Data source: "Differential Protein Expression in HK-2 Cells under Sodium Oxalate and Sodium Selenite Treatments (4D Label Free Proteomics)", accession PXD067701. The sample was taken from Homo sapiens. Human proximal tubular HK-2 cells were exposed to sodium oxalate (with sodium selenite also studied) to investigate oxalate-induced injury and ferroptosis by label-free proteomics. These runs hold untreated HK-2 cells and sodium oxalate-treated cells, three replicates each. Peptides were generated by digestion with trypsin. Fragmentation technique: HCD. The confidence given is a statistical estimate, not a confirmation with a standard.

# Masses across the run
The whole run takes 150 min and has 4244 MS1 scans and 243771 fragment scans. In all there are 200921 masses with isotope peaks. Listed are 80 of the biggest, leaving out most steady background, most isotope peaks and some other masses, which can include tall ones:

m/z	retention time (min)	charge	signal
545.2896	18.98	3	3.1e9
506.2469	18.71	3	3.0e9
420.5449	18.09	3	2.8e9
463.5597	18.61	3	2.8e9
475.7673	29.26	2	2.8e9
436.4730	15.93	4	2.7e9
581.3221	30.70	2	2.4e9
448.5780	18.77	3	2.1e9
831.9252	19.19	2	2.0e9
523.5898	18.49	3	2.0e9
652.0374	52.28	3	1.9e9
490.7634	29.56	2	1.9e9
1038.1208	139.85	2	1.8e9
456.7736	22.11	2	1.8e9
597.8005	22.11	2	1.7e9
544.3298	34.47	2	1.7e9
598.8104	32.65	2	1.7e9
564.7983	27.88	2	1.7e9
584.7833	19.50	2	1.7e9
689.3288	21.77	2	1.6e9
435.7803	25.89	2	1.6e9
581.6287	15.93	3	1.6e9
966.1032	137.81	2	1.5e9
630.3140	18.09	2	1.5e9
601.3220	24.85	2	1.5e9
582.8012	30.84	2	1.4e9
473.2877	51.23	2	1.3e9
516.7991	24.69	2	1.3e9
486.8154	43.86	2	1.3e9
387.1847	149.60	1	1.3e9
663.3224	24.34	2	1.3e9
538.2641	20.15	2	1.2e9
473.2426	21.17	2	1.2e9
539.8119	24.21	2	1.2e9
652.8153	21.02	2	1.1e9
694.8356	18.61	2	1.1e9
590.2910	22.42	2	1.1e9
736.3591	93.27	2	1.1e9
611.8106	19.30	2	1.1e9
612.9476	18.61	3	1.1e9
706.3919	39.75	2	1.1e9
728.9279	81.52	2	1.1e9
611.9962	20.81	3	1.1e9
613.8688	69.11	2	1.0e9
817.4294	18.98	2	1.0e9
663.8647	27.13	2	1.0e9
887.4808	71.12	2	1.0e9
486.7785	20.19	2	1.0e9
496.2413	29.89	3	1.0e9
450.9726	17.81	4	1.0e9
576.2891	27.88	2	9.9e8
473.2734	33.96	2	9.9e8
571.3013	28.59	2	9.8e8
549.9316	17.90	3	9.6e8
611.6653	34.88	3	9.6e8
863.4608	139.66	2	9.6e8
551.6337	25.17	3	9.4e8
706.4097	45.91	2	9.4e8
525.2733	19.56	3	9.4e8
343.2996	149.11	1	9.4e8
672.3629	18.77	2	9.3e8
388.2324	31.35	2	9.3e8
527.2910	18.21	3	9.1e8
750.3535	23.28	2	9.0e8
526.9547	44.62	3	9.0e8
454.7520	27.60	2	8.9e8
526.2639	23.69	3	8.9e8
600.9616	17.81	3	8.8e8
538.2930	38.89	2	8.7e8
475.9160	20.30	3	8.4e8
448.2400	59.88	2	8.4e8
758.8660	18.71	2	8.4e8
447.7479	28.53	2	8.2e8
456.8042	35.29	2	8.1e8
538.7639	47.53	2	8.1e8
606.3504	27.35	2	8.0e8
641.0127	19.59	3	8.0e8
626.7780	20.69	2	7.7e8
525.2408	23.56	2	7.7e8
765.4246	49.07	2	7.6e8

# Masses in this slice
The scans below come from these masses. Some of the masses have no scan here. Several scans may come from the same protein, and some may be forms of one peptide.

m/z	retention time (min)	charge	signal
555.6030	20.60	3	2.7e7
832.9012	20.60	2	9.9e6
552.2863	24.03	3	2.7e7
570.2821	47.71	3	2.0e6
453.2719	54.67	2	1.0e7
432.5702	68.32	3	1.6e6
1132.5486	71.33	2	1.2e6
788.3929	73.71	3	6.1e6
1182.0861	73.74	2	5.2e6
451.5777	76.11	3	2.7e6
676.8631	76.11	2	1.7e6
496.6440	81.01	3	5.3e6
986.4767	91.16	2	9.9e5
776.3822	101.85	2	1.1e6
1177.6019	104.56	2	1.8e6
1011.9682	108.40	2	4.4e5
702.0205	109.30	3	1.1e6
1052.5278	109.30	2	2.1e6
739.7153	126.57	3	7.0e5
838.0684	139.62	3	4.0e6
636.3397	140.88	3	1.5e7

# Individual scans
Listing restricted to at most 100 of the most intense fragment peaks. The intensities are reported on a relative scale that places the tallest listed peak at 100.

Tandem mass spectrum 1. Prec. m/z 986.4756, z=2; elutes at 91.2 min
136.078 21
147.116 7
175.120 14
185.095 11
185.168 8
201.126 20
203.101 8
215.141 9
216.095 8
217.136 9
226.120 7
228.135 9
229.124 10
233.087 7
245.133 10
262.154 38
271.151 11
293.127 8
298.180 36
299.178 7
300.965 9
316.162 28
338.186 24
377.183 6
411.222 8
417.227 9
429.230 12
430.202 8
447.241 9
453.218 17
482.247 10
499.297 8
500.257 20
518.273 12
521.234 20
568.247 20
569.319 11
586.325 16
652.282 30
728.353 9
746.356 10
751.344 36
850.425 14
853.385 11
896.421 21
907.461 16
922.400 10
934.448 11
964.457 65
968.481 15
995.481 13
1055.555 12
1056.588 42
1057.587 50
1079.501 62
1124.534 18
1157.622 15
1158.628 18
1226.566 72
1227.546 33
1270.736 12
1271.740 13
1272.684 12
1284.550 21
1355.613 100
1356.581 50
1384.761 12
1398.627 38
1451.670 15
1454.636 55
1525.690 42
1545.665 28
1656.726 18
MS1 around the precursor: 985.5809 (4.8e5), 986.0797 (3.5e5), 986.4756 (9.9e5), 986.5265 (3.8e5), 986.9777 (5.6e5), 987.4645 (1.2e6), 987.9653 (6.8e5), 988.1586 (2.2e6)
Proposed peptides:
1. TTIMAVEFDGGVVMGSDSR: confident
From: Proteasome subunit beta type-9 (PSMB9, P28065)
Explained peaks:
175.12 y(1)+
185.10 b(2)-H2O+
203.10 b(2)+
215.14 int(TI)
217.14 int(IM-CO)
245.13 int(IM)
262.15 y(2)+
298.18 b(3)-H2O+
377.18 y(3)+
500.26 b(5)-H2O+
518.27 b(5)+
521.23 y(5)+
652.28 y(6)+
728.35 b(7)-H2O+
751.34 y(7)+
850.43 y(8)+
964.46 y(10)+
1079.50 y(11)+
1226.57 y(12)+
1355.61 y(13)+
1451.67 b(14)+
1454.64 y(14)+
1525.69 y(15)+
1656.73 y(16)+

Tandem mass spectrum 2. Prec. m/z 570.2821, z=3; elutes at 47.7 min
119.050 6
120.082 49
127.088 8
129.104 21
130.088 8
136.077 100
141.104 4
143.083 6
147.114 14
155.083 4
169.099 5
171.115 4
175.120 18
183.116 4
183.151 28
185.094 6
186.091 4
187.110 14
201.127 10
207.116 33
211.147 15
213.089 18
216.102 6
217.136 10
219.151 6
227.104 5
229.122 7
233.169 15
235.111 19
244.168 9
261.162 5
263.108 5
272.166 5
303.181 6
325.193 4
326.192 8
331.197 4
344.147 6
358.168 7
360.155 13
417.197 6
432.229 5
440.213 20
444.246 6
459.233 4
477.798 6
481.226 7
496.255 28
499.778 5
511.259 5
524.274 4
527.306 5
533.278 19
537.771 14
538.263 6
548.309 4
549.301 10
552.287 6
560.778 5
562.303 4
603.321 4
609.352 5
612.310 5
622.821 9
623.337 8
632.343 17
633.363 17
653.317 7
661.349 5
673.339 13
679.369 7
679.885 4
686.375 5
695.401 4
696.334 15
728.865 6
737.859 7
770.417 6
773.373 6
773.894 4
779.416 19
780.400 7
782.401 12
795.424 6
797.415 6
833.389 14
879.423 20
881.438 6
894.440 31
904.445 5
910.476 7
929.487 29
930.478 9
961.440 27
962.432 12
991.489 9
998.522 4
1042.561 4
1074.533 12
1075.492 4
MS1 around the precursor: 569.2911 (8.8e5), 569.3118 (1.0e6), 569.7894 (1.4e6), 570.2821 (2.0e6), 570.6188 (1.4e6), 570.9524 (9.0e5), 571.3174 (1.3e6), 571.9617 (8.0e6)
Proposed peptides:
1. YAETGLLGAHFVC[Carbamidomethyl]DR: confident
From: Cytochrome b-c1 complex subunit 1, mitochondrial (UQCRC1, P31930)
Explained peaks:
120.08 imm(F)
136.08 imm(Y)
175.12 y(1)+
207.12 a(2)+
235.11 b(2)+
272.17 int(TGL)
417.20 y(6)++
481.23 y(8)++
537.77 y(9)++
622.82 y(11)++
673.34 y(12)++
696.33 y(5)+
728.87 y(13)-H2O++
737.86 y(13)++
773.37 y(14)++
833.39 y(6)+
961.44 y(8)+
1074.53 y(9)+

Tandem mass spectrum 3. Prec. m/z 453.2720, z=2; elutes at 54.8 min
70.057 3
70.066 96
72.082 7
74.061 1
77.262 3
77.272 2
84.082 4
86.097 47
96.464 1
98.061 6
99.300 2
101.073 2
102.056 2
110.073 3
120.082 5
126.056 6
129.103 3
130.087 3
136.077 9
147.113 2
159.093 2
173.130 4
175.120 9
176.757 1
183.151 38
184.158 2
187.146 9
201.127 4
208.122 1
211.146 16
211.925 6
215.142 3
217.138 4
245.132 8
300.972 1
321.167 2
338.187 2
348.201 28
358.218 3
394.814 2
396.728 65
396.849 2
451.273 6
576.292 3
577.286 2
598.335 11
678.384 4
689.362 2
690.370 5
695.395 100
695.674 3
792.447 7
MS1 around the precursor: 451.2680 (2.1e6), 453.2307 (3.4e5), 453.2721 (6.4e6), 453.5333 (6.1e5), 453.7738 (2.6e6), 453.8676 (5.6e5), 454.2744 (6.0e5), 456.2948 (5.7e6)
Proposed peptides:
1. LPPFIYR: confident
From: Zinc finger CCHC domain-containing protein 8 (ZCCHC8, Q6NZY4)
Explained peaks:
70.07 imm(P)
86.10 imm(L/I)
120.08 imm(F)
136.08 imm(Y)
175.12 y(1)+
183.15 a(2)+
211.15 b(2)+
245.13 int(PF)
338.19 y(2)+
348.20 y(5)++
358.22 int(PFI)
396.73 y(6)++
451.27 y(3)+
598.34 y(4)+
695.40 y(5)+
792.45 y(6)+

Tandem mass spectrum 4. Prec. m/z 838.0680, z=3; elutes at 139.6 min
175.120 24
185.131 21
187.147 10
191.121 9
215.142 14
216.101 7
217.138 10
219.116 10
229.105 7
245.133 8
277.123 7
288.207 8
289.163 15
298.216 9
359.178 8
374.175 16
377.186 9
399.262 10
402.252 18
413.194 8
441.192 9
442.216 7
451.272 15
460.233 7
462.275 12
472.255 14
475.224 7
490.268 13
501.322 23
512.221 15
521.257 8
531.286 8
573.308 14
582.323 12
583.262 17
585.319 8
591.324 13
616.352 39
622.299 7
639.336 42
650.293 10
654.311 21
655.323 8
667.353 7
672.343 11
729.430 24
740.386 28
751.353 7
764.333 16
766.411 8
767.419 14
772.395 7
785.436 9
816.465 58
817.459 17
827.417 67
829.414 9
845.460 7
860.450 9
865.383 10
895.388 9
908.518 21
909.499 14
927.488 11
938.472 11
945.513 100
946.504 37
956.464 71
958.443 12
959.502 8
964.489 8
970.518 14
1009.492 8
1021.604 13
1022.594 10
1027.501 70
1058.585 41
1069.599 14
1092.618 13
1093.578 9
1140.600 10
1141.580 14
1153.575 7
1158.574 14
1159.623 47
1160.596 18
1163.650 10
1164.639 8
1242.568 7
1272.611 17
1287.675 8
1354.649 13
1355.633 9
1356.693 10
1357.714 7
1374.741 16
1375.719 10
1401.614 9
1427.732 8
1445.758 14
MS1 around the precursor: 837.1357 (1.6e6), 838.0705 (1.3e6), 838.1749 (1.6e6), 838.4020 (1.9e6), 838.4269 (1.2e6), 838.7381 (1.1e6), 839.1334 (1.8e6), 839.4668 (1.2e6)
Proposed peptides:
1. FATGITPFEFENMAESTGMYLR: confident
From: Zinc finger CCHC domain-containing protein 8 (ZCCHC8, Q6NZY4)
Explained peaks:
175.12 y(1)+
191.12 a(2)+
219.12 b(2)+
288.21 y(2)+
359.18 b(4)-H2O+
374.18 int(PFE)
377.19 b(4)+
451.27 y(3)+
462.28 a(5)+
475.22 int(TPFE)
490.27 b(5)+
573.31 b(6)-H2O+
591.32 b(6)+
639.34 y(5)+
650.29 int(PFEFE)
740.39 y(6)+
764.33 int(PFEFEN)
827.42 y(7)+
956.46 y(8)+
964.49 b(9)+
1009.49 y(9)-H2O+
1027.50 y(9)+
1354.65 b(12)+

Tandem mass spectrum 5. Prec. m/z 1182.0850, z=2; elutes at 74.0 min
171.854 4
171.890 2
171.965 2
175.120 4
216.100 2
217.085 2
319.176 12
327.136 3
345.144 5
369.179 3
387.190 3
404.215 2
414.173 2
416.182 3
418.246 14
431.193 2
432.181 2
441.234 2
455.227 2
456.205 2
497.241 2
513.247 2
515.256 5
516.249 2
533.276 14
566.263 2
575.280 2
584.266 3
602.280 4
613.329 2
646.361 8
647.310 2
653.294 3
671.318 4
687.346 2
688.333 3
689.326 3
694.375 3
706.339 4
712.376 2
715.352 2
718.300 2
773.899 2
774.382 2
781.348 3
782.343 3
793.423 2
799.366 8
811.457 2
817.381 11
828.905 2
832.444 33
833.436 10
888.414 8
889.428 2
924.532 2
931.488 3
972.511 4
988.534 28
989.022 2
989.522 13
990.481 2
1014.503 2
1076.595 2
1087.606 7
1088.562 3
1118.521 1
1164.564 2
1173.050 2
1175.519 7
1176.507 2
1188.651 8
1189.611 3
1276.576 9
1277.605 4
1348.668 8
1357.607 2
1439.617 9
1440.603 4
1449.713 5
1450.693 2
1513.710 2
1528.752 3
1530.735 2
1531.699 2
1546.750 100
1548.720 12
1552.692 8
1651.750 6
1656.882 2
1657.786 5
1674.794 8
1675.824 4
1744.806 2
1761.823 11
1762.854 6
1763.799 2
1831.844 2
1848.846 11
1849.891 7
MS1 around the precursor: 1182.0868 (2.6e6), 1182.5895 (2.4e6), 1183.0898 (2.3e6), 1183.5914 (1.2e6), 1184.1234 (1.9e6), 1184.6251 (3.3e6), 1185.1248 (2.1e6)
Proposed peptides:
1. VASEQSSQPTC[Carbamidomethyl]TVGVWIDVGSR: confident
From: Cytochrome b-c1 complex subunit 1, mitochondrial (UQCRC1, P31930)
Explained peaks:
175.12 y(1)+
216.10 int(QS)
217.09 int(SE)
319.18 y(3)+
327.14 int(SEQ-H2O)
345.14 int(SEQ)
369.18 b(4)-H2O+
387.19 b(4)+
416.18 int(ASEQ)
418.25 y(4)+
431.19 int(QSSQ)
432.18 int(SEQS)
497.24 b(5)-H2O+
515.26 b(5)+
516.25 y(5)-NH3+
533.28 y(5)+
584.27 b(6)-H2O+
602.28 b(6)+
646.36 y(6)+
671.32 b(7)-H2O+
689.33 b(7)+
773.90 y(14)++
799.37 b(8)-H2O+
817.38 b(8)+
828.91 y(15)-H2O++
832.44 y(7)+
931.49 y(8)+
988.53 y(9)+
1087.61 y(10)+
1173.05 parent-H2O++
1175.52 b(11)+
1188.65 y(11)+
1276.58 b(12)+
1348.67 y(12)+
1357.61 b(13)-H2O+
1449.71 y(13)+
1513.71 b(15)-H2O+
1528.75 y(14)-H2O+
1531.70 b(15)+
1546.75 y(14)+
1657.79 y(15)-NH3+
1831.84 y(17)-NH3+

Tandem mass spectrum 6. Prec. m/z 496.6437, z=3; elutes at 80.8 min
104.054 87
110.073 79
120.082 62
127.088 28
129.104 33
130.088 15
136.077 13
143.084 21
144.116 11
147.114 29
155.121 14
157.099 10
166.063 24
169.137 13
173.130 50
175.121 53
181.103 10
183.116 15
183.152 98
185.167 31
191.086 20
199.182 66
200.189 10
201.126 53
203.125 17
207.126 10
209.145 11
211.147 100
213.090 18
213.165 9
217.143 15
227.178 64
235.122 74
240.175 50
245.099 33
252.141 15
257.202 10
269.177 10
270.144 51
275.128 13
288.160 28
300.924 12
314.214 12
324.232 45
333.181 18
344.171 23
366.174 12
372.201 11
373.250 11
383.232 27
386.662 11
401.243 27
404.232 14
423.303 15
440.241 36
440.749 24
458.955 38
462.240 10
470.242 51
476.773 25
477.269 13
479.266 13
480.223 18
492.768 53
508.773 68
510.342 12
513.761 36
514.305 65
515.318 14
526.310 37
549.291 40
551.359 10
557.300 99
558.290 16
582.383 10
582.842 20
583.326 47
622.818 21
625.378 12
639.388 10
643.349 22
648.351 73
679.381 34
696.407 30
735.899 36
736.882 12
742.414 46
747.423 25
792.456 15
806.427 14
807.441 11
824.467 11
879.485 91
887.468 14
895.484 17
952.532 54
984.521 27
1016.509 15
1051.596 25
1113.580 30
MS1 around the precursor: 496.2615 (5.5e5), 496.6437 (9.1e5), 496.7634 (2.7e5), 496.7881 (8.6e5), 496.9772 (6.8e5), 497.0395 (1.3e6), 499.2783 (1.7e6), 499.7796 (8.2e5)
Proposed peptides:
1. LPLIVGAQLIHADK: confident
From: Heterochromatin protein 1-binding protein 3 (HP1BP3, Q5SSJ5)
Explained peaks:
110.07 imm(H)
129.10 y(1)-H2O+
130.09 y(1)-NH3+
147.11 y(1)+
183.15 a(2)+
211.15 b(2)+
324.23 b(3)+
333.18 y(3)+
404.23 y(7)-NH3++
423.30 int(PLIV)
470.24 y(4)+
476.77 y(9)++
526.31 y(10)++
551.36 int(PLIVGA)
582.84 y(11)++
583.33 y(5)+
639.39 y(12)++
679.38 y(6)-NH3+
696.41 y(6)+
807.44 y(7)-NH3+
824.47 y(7)+
952.53 y(9)+
1051.60 y(10)+

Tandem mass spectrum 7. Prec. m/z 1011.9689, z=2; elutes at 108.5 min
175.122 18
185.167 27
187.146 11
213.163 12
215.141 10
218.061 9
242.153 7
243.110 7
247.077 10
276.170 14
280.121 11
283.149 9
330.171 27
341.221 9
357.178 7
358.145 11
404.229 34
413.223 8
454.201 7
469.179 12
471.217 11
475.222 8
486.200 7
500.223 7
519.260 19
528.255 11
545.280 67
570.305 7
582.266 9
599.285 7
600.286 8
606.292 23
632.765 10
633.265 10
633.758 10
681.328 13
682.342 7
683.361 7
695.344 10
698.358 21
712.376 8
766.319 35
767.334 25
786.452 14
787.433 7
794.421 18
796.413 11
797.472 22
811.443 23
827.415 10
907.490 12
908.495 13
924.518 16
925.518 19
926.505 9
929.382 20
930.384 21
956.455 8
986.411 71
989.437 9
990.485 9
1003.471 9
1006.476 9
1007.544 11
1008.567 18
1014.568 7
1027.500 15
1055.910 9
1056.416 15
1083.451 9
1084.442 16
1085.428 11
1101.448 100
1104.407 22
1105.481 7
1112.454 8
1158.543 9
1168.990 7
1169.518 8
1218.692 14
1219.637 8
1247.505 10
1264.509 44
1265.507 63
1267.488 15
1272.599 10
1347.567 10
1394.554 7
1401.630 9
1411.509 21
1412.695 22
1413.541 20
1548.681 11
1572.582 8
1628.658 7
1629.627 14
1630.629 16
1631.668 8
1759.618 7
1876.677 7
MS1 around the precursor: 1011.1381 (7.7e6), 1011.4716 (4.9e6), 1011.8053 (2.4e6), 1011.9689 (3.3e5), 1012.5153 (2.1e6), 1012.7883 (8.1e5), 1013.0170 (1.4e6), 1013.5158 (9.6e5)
Compared with scan 4, the neutral mass is about 489.26 Da lighter. Recurring here: scan 4's y(1)+, y(7)+, y(8)+ and y(9)+. Shifted by that mass: scan 4's b(9)+ to 475.22 (b(4)+ here).
Proposed peptides:
1. TPFEFENMAESTGMYLR: probable
From: Zinc finger CCHC domain-containing protein 8 (ZCCHC8, Q6NZY4)
Explained peaks:
175.12 y(1)+
475.22 b(4)+
827.42 y(7)+
956.46 y(8)+
1027.50 y(9)+
1158.54 y(10)+
1265.51 b(11)-H2O+
1272.60 y(11)+
1401.63 y(12)+
1548.68 y(13)+

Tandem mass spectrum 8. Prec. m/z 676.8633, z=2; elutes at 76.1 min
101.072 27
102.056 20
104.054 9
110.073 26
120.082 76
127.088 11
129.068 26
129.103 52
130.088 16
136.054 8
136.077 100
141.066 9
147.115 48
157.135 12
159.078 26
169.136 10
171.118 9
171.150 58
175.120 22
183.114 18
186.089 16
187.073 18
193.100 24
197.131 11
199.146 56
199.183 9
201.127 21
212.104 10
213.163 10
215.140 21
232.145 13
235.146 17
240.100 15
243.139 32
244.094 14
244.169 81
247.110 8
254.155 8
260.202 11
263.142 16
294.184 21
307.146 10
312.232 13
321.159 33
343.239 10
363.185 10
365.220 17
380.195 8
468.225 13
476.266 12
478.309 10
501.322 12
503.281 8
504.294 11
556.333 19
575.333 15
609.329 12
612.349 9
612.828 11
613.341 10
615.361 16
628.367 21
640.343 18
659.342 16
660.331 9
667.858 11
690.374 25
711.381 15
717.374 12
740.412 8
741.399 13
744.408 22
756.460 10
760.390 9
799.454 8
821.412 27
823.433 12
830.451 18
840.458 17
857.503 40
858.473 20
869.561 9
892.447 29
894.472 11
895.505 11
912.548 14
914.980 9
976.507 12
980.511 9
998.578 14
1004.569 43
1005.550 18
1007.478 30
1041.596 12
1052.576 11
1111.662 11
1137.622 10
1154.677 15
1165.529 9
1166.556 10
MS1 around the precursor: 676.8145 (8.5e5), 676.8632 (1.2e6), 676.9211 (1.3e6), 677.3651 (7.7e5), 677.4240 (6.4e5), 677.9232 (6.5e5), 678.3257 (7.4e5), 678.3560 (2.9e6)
Proposed peptides:
1. GAGYFLEHLAFK: confident
From: Cytochrome b-c1 complex subunit 1, mitochondrial (UQCRC1, P31930)
Explained peaks:
101.07 a(2)+
102.06 imm(E)
110.07 imm(H)
120.08 imm(F)
129.07 b(2)+
129.10 y(1)-H2O+
130.09 y(1)-NH3+
136.08 imm(Y)
147.12 y(1)+
186.09 b(3)+
294.18 y(2)+
365.22 y(3)+
380.20 int(LEH)
478.31 y(4)+
612.83 y(10)++
615.36 y(5)+
667.86 parent-H2O++
744.41 y(6)+
840.46 y(7)-NH3+
857.50 y(7)+
1004.57 y(8)+

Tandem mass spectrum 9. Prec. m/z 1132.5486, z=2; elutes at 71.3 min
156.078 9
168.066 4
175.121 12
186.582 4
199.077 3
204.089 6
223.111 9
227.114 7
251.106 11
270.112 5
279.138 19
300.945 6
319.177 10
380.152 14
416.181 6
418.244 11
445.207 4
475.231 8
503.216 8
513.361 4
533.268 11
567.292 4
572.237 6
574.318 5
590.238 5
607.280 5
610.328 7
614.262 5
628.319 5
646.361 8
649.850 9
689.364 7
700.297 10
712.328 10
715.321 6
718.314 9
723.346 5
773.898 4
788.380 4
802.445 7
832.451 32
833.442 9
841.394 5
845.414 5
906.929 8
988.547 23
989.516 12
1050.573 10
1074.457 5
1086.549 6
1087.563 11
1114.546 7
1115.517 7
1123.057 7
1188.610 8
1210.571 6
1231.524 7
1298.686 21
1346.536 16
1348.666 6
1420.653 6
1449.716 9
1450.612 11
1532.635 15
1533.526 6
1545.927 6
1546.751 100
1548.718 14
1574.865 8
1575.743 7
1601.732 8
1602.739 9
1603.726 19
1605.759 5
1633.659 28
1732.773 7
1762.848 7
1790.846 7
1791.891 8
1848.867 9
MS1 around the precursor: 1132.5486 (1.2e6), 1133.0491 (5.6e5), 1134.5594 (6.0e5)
Against scan 5, the neutral mass is about 99.07 Da lighter. The peaks in common include that scan's y(5)+, y(6)+, y(7)+, y(9)+, y(12)+, y(13)+, y(14)+ and y(14)++. Moved by the same mass: scan 5's b(5)+ to 416.18 (b(4)+ here), b(6)+ to 503.22 (b(5)+ here), b(8)+ to 718.31 (b(7)+ here).
Proposed peptides:
1. ASEQSSQPTC[Carbamidomethyl]TVGVWIDVGSR: confident
From: Cytochrome b-c1 complex subunit 1, mitochondrial (UQCRC1, P31930)
Explained peaks:
175.12 y(1)+
270.11 b(3)-H2O+
319.18 y(3)+
416.18 b(4)+
418.24 y(4)+
503.22 b(5)+
533.27 y(5)+
572.24 b(6)-H2O+
590.24 b(6)+
646.36 y(6)+
700.30 b(7)-H2O+
718.31 b(7)+
773.90 y(14)++
832.45 y(7)+
988.55 y(9)+
1348.67 y(12)+
1449.72 y(13)+
1546.75 y(14)+
1601.73 b(15)-NH3+
1602.74 b(15)-NH3+ isotope
1848.87 y(17)+

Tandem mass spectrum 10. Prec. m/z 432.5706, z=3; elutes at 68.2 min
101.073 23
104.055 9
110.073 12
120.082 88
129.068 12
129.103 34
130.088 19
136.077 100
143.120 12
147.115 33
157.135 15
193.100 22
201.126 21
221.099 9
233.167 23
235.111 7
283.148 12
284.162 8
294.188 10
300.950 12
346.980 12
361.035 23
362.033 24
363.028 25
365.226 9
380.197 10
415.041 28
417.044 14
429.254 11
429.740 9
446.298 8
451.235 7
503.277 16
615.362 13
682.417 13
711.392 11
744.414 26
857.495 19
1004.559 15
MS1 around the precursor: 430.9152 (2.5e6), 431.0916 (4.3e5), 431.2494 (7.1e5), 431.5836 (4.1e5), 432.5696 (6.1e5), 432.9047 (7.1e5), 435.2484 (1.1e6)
Relative to scan 8, the neutral mass is about 57.02 Da lighter. Shared peaks include scan 8's y(1)+, y(2)+, y(3)+, y(5)+, y(6)+, y(7)+ and y(8)+. Shifted by that mass: that scan's b(3)+ to 129.07 (b(2)+ here).
Proposed peptides:
1. AGYFLEHLAFK: confident
From: Cytochrome b-c1 complex subunit 1, mitochondrial (UQCRC1, P31930)
Explained peaks:
101.07 a(2)+
110.07 imm(H)
120.08 imm(F)
129.07 b(2)+
129.10 y(1)-H2O+
130.09 y(1)-NH3+
136.08 imm(Y)
147.12 y(1)+
294.19 y(2)+
365.23 y(3)+
380.20 int(LEH)
429.25 y(7)++
451.24 int(EHLA)
615.36 y(5)+
744.41 y(6)+
857.50 y(7)+
1004.56 y(8)+

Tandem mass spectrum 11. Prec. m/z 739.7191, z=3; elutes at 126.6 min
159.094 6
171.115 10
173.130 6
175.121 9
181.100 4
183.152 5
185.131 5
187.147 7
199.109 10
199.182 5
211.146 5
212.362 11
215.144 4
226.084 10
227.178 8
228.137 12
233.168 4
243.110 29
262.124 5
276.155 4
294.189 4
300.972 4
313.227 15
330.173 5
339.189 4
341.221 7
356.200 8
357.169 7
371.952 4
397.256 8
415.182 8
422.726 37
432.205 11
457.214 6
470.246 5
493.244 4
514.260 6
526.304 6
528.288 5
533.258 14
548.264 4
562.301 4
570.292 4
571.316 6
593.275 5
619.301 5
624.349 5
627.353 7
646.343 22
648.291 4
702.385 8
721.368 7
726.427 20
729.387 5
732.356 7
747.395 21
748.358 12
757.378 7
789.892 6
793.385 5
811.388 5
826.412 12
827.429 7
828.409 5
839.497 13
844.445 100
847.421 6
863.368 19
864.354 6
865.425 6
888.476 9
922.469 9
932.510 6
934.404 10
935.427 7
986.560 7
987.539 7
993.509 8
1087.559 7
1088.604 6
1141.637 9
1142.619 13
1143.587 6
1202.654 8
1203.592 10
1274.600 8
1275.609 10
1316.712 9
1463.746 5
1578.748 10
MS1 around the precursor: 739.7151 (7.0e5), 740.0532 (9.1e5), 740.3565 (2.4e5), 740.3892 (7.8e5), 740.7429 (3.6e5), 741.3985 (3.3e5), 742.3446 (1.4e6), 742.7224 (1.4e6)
Proposed peptides:
1. LGGIPWTYAEDAVPTLTPC[Carbamidomethyl]R: confident
From: Cytochrome b-c1 complex subunit 1, mitochondrial (UQCRC1, P31930)
Explained peaks:
159.09 imm(W)
171.12 b(2)+
175.12 y(1)+
228.14 b(3)+
313.23 a(4)+
341.22 b(4)+
415.18 y(3)-NH3+
422.73 y(7)++
432.21 y(3)+
533.26 y(4)+
624.35 b(6)+
646.34 y(5)+
729.39 y(6)-H2O+
747.40 y(6)+
827.43 y(7)-NH3+
844.45 y(7)+
888.48 b(8)+
1203.59 b(11)+
1274.60 b(12)+
1275.61 b(12)+ isotope

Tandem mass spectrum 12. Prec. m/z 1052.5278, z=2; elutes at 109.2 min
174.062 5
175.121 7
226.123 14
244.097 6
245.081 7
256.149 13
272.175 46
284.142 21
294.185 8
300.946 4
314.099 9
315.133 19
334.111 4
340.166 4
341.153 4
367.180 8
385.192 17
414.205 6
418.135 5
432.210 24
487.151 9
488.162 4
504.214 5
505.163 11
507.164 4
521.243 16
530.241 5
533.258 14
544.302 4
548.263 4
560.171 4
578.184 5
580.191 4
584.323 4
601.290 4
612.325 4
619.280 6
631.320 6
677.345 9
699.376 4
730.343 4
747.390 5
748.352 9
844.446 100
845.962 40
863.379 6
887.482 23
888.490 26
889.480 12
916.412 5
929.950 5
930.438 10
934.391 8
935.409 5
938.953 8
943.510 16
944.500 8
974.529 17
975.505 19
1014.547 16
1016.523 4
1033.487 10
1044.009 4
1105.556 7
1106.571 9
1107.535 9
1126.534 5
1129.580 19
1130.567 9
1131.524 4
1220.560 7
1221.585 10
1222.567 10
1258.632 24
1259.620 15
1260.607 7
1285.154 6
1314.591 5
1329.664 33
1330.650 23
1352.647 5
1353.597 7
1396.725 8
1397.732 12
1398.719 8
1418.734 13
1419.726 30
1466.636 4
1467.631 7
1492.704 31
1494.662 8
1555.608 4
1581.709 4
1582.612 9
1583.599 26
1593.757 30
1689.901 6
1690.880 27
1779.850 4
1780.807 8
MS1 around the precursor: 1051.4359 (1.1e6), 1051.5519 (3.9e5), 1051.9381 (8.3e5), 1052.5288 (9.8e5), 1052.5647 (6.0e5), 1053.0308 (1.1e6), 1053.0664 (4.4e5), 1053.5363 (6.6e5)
Against scan 11, the neutral mass is about 113.09 Da lighter. Recurring here: that scan's y(1)+, y(3)+, y(4)+, y(6)+ and y(7)+.
Proposed peptides:
1. GGIPWTYAEDAVPTLTPC[Carbamidomethyl]R: confident
From: Cytochrome b-c1 complex subunit 1, mitochondrial (UQCRC1, P31930)
Explained peaks:
175.12 y(1)+
367.18 int(PWT-H2O)
385.19 int(PWT)
432.21 y(3)+
533.26 y(4)+
584.32 a(6)+
612.33 b(6)+
747.39 y(6)+
844.45 y(7)+
929.95 y(16)-H2O++
930.44 y(16)-NH3++
938.95 y(16)++
943.51 y(8)+
1014.55 y(9)+
1044.01 parent-NH3++
1129.58 y(10)+
1258.63 y(11)+
1260.61 b(12)+
1329.66 y(12)+
1492.70 y(13)+
1593.76 y(14)+
1779.85 y(15)+

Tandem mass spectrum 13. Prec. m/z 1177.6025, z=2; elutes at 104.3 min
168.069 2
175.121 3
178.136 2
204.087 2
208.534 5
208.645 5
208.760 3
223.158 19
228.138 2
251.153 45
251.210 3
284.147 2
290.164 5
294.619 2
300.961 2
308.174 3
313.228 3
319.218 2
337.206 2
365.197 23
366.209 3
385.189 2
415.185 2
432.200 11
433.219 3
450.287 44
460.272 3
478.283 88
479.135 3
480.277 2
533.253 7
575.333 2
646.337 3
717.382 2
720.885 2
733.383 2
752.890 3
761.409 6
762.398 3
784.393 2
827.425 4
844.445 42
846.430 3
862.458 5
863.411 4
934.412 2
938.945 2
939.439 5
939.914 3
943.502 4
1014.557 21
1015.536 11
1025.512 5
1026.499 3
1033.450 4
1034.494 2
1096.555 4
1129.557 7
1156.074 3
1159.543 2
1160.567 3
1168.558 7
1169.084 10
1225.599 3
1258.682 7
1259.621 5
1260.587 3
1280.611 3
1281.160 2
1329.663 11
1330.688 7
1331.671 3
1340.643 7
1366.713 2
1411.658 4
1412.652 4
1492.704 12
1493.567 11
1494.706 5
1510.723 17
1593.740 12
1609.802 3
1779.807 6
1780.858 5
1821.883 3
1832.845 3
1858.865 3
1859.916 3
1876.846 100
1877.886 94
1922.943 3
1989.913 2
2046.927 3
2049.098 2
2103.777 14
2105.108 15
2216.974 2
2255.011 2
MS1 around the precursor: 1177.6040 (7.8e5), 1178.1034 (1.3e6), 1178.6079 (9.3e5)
Compared with scan 11, this peptide measures about 137.05 Da heavier. The peaks in common include scan 11's y(1)+, y(3)+, y(4)+, y(5)+ and y(7)+. Moved by the same mass: that scan's b(2)+ to 308.17 (b(3)+ here), b(3)+ to 365.20 (b(4)+ here), b(4)+ to 478.28 (b(5)+ here), b(6)+ to 761.41 (b(7)+ here), b(8)+ to 1025.51 (b(9)+ here).
Proposed peptides:
1. HLGGIPWTYAEDAVPTLTPC[Carbamidomethyl]R: confident
From: Cytochrome b-c1 complex subunit 1, mitochondrial (UQCRC1, P31930)
Explained peaks:
175.12 y(1)+
223.16 a(2)+
251.15 b(2)+
290.16 b(3)-H2O+
308.17 b(3)+
365.20 b(4)+
385.19 int(PWT)
415.19 int(EDAV)
432.20 y(3)+
460.27 b(5)-H2O+
478.28 b(5)+
533.25 y(4)+
575.33 b(6)+
646.34 y(5)+
761.41 b(7)+
844.45 y(7)+
862.46 b(8)+
938.95 y(16)++
939.44 y(16)++ isotope
943.50 y(8)+
1014.56 y(9)+
1025.51 b(9)+
1096.56 b(10)+
1129.56 y(10)+
1168.56 parent-H2O++
1169.08 parent-NH3++
1225.60 b(11)+
1329.66 y(12)+
1340.64 b(12)+
1411.66 b(13)+
1412.65 b(13)+ isotope
1492.70 y(13)+
1510.72 b(14)+
1593.74 y(14)+
1779.81 y(15)+
1821.88 b(17)+
1858.87 y(16)-H2O+
1922.94 b(18)+

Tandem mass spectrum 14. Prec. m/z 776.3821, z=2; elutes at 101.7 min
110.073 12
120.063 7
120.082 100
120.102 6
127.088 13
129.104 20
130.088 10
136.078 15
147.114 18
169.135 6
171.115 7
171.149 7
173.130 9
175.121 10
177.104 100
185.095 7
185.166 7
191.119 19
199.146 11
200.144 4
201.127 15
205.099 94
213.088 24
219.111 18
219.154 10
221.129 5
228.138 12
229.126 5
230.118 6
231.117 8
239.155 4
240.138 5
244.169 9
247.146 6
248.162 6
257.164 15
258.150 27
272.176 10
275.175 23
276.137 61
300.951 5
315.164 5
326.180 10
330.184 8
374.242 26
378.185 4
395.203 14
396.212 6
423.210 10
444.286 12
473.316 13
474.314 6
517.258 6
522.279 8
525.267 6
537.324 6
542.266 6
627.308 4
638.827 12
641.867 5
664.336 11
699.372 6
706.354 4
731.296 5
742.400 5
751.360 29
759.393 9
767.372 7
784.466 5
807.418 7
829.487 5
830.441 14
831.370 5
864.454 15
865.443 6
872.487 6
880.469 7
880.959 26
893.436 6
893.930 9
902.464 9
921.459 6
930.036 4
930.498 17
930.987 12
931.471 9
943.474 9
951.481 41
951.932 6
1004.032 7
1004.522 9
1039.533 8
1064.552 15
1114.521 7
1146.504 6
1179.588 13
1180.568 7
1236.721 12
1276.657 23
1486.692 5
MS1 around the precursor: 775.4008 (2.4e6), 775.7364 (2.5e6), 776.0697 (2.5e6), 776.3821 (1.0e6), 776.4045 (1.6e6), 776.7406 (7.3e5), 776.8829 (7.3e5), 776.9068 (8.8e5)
Proposed peptides:
1. SGMPDLSLSFMNPR: confident
From: AP-3 complex subunit mu-1 (AP3M1, Q9Y2T2)
Explained peaks:
120.08 imm(F)
175.12 y(1)+
272.18 y(2)+
517.26 y(4)+
638.83 y(11)++
664.34 y(5)+
751.36 y(6)+
767.37 parent-H2O++
864.45 y(7)+
951.48 y(8)+
1064.55 y(9)+
1179.59 y(10)+
1276.66 y(11)+

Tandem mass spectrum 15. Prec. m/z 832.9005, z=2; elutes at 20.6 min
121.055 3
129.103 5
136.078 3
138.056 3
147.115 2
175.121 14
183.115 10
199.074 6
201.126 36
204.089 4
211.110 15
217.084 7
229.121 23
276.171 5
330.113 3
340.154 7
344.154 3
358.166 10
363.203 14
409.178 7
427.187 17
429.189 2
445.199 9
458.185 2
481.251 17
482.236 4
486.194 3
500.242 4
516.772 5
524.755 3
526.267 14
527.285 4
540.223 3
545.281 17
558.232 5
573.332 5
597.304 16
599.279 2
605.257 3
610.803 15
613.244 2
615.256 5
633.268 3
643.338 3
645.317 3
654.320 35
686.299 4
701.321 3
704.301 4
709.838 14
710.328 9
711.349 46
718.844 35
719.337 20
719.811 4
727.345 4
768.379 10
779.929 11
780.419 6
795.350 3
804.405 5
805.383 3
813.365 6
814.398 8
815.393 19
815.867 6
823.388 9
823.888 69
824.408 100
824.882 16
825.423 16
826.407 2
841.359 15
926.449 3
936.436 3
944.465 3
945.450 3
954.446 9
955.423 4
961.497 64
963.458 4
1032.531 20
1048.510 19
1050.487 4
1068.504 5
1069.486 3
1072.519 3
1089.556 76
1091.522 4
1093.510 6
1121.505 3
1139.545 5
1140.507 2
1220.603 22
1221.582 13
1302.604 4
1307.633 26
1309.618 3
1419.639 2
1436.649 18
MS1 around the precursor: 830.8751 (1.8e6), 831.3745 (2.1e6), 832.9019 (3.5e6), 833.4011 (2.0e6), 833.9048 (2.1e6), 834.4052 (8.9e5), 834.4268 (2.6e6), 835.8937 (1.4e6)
Proposed peptides:
1. EVESMGAHLNAYSTR: confident
From: Cytochrome b-c1 complex subunit 1, mitochondrial (UQCRC1, P31930)
Explained peaks:
136.08 imm(Y)
175.12 y(1)+
199.07 int(ES-H2O)
201.13 a(2)+
211.11 b(2)-H2O+
217.08 int(ES)
229.12 b(2)+
276.17 y(2)+
340.15 b(3)-H2O+
358.17 b(3)+
363.20 y(3)+
427.19 b(4)-H2O+
445.20 b(4)+
481.25 y(8)++
516.77 y(9)++
526.27 y(4)+
545.28 y(10)++
558.23 b(5)-H2O+
597.30 y(5)+
610.80 y(11)++
615.26 b(6)-H2O+
633.27 b(6)+
645.32 y(12)-H2O++
654.32 y(12)++
686.30 b(7)-H2O+
704.30 b(7)+
709.84 y(13)-H2O++
710.33 y(13)-NH3++
711.35 y(6)+
718.84 y(13)++
768.38 y(14)++
813.37 a(8)+
823.89 parent-H2O++
841.36 b(8)+
926.45 a(9)+
936.44 b(9)-H2O+
944.47 y(8)-NH3+
954.45 b(9)+
961.50 y(8)+
1032.53 y(9)+
1050.49 b(10)-H2O+
1068.50 b(10)+
1072.52 y(10)-NH3+
1089.56 y(10)+
1121.51 b(11)-H2O+
1139.55 b(11)+
1220.60 y(11)+
1302.60 b(12)+
1307.63 y(12)+
1419.64 y(13)-NH3+

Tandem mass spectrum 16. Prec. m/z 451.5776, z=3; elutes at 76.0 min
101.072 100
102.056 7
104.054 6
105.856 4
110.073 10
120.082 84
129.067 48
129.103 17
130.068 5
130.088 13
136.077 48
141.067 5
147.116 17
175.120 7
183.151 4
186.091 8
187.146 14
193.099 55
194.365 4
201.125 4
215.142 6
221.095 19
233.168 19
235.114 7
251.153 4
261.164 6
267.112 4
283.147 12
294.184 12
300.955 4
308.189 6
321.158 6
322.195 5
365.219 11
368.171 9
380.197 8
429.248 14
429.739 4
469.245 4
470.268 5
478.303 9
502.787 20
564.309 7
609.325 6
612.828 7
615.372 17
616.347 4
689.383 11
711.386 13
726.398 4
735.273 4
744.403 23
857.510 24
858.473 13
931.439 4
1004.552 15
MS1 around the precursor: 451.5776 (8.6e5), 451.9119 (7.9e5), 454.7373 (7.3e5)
Same neutral mass as scan 8, at another charge and at about the same time. Recurring here: scan 8's y(2)+, y(3)+, y(4)+, y(5)+, y(6)+, y(7)+, y(8)+ and y(10)++.
Proposed peptides:
1. GAGYFLEHLAFK: confident
From: Cytochrome b-c1 complex subunit 1, mitochondrial (UQCRC1, P31930)
Explained peaks:
101.07 a(2)+
102.06 imm(E)
110.07 imm(H)
120.08 imm(F)
129.07 b(2)+
129.10 y(1)-H2O+
130.09 y(1)-NH3+
136.08 imm(Y)
147.12 y(1)+
186.09 b(3)+
193.10 int(GY-CO)
221.10 int(GY)
233.17 int(FL-CO)
251.15 int(HL)
261.16 int(FL)
267.11 int(EH)
294.18 y(2)+
308.19 y(5)++
365.22 y(3)+
380.20 int(LEH)
429.25 y(7)++
478.30 y(4)+
502.79 y(8)++
612.83 y(10)++
615.37 y(5)+
726.40 y(6)-H2O+
744.40 y(6)+
857.51 y(7)+
1004.55 y(8)+

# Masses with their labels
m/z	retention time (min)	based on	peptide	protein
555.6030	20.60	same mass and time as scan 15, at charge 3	EVESMGAHLNAYSTR	UQCRC1
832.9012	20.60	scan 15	EVESMGAHLNAYSTR	UQCRC1
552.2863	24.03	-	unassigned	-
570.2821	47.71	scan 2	YAETGLLGAHFVC[Carbamidomethyl]DR	UQCRC1
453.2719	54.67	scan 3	LPPFIYR	ZCCHC8
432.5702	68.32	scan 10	AGYFLEHLAFK	UQCRC1
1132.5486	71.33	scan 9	ASEQSSQPTC[Carbamidomethyl]TVGVWIDVGSR	UQCRC1
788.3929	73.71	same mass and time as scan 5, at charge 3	VASEQSSQPTC[Carbamidomethyl]TVGVWIDVGSR	UQCRC1
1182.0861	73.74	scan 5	VASEQSSQPTC[Carbamidomethyl]TVGVWIDVGSR	UQCRC1
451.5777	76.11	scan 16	GAGYFLEHLAFK	UQCRC1
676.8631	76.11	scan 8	GAGYFLEHLAFK	UQCRC1
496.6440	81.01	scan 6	LPLIVGAQLIHADK	HP1BP3
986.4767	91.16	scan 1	TTIMAVEFDGGVVMGSDSR	PSMB9
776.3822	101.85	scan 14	SGMPDLSLSFMNPR	AP3M1
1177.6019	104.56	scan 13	HLGGIPWTYAEDAVPTLTPC[Carbamidomethyl]R	UQCRC1
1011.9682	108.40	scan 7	TPFEFENMAESTGMYLR	ZCCHC8
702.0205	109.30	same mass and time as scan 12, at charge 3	GGIPWTYAEDAVPTLTPC[Carbamidomethyl]R	UQCRC1
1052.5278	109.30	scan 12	GGIPWTYAEDAVPTLTPC[Carbamidomethyl]R	UQCRC1
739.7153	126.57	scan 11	LGGIPWTYAEDAVPTLTPC[Carbamidomethyl]R	UQCRC1
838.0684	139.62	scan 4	FATGITPFEFENMAESTGMYLR	ZCCHC8
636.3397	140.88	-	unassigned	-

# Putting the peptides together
- Scans 2, 5, 8, 9, 10, 11, 12, 13, 15 and 16: 9 peptides of Cytochrome b-c1 complex subunit 1, mitochondrial (UQCRC1, P31930). These scans cover residues 59-80, 88-99, 112-126, 249-269 and 348-362 of its 480 residues.
- Scans 3, 4 and 7: 3 peptides of Zinc finger CCHC domain-containing protein 8 (ZCCHC8, Q6NZY4). These scans cover residues 306-312 and 666-687 of its 707 residues.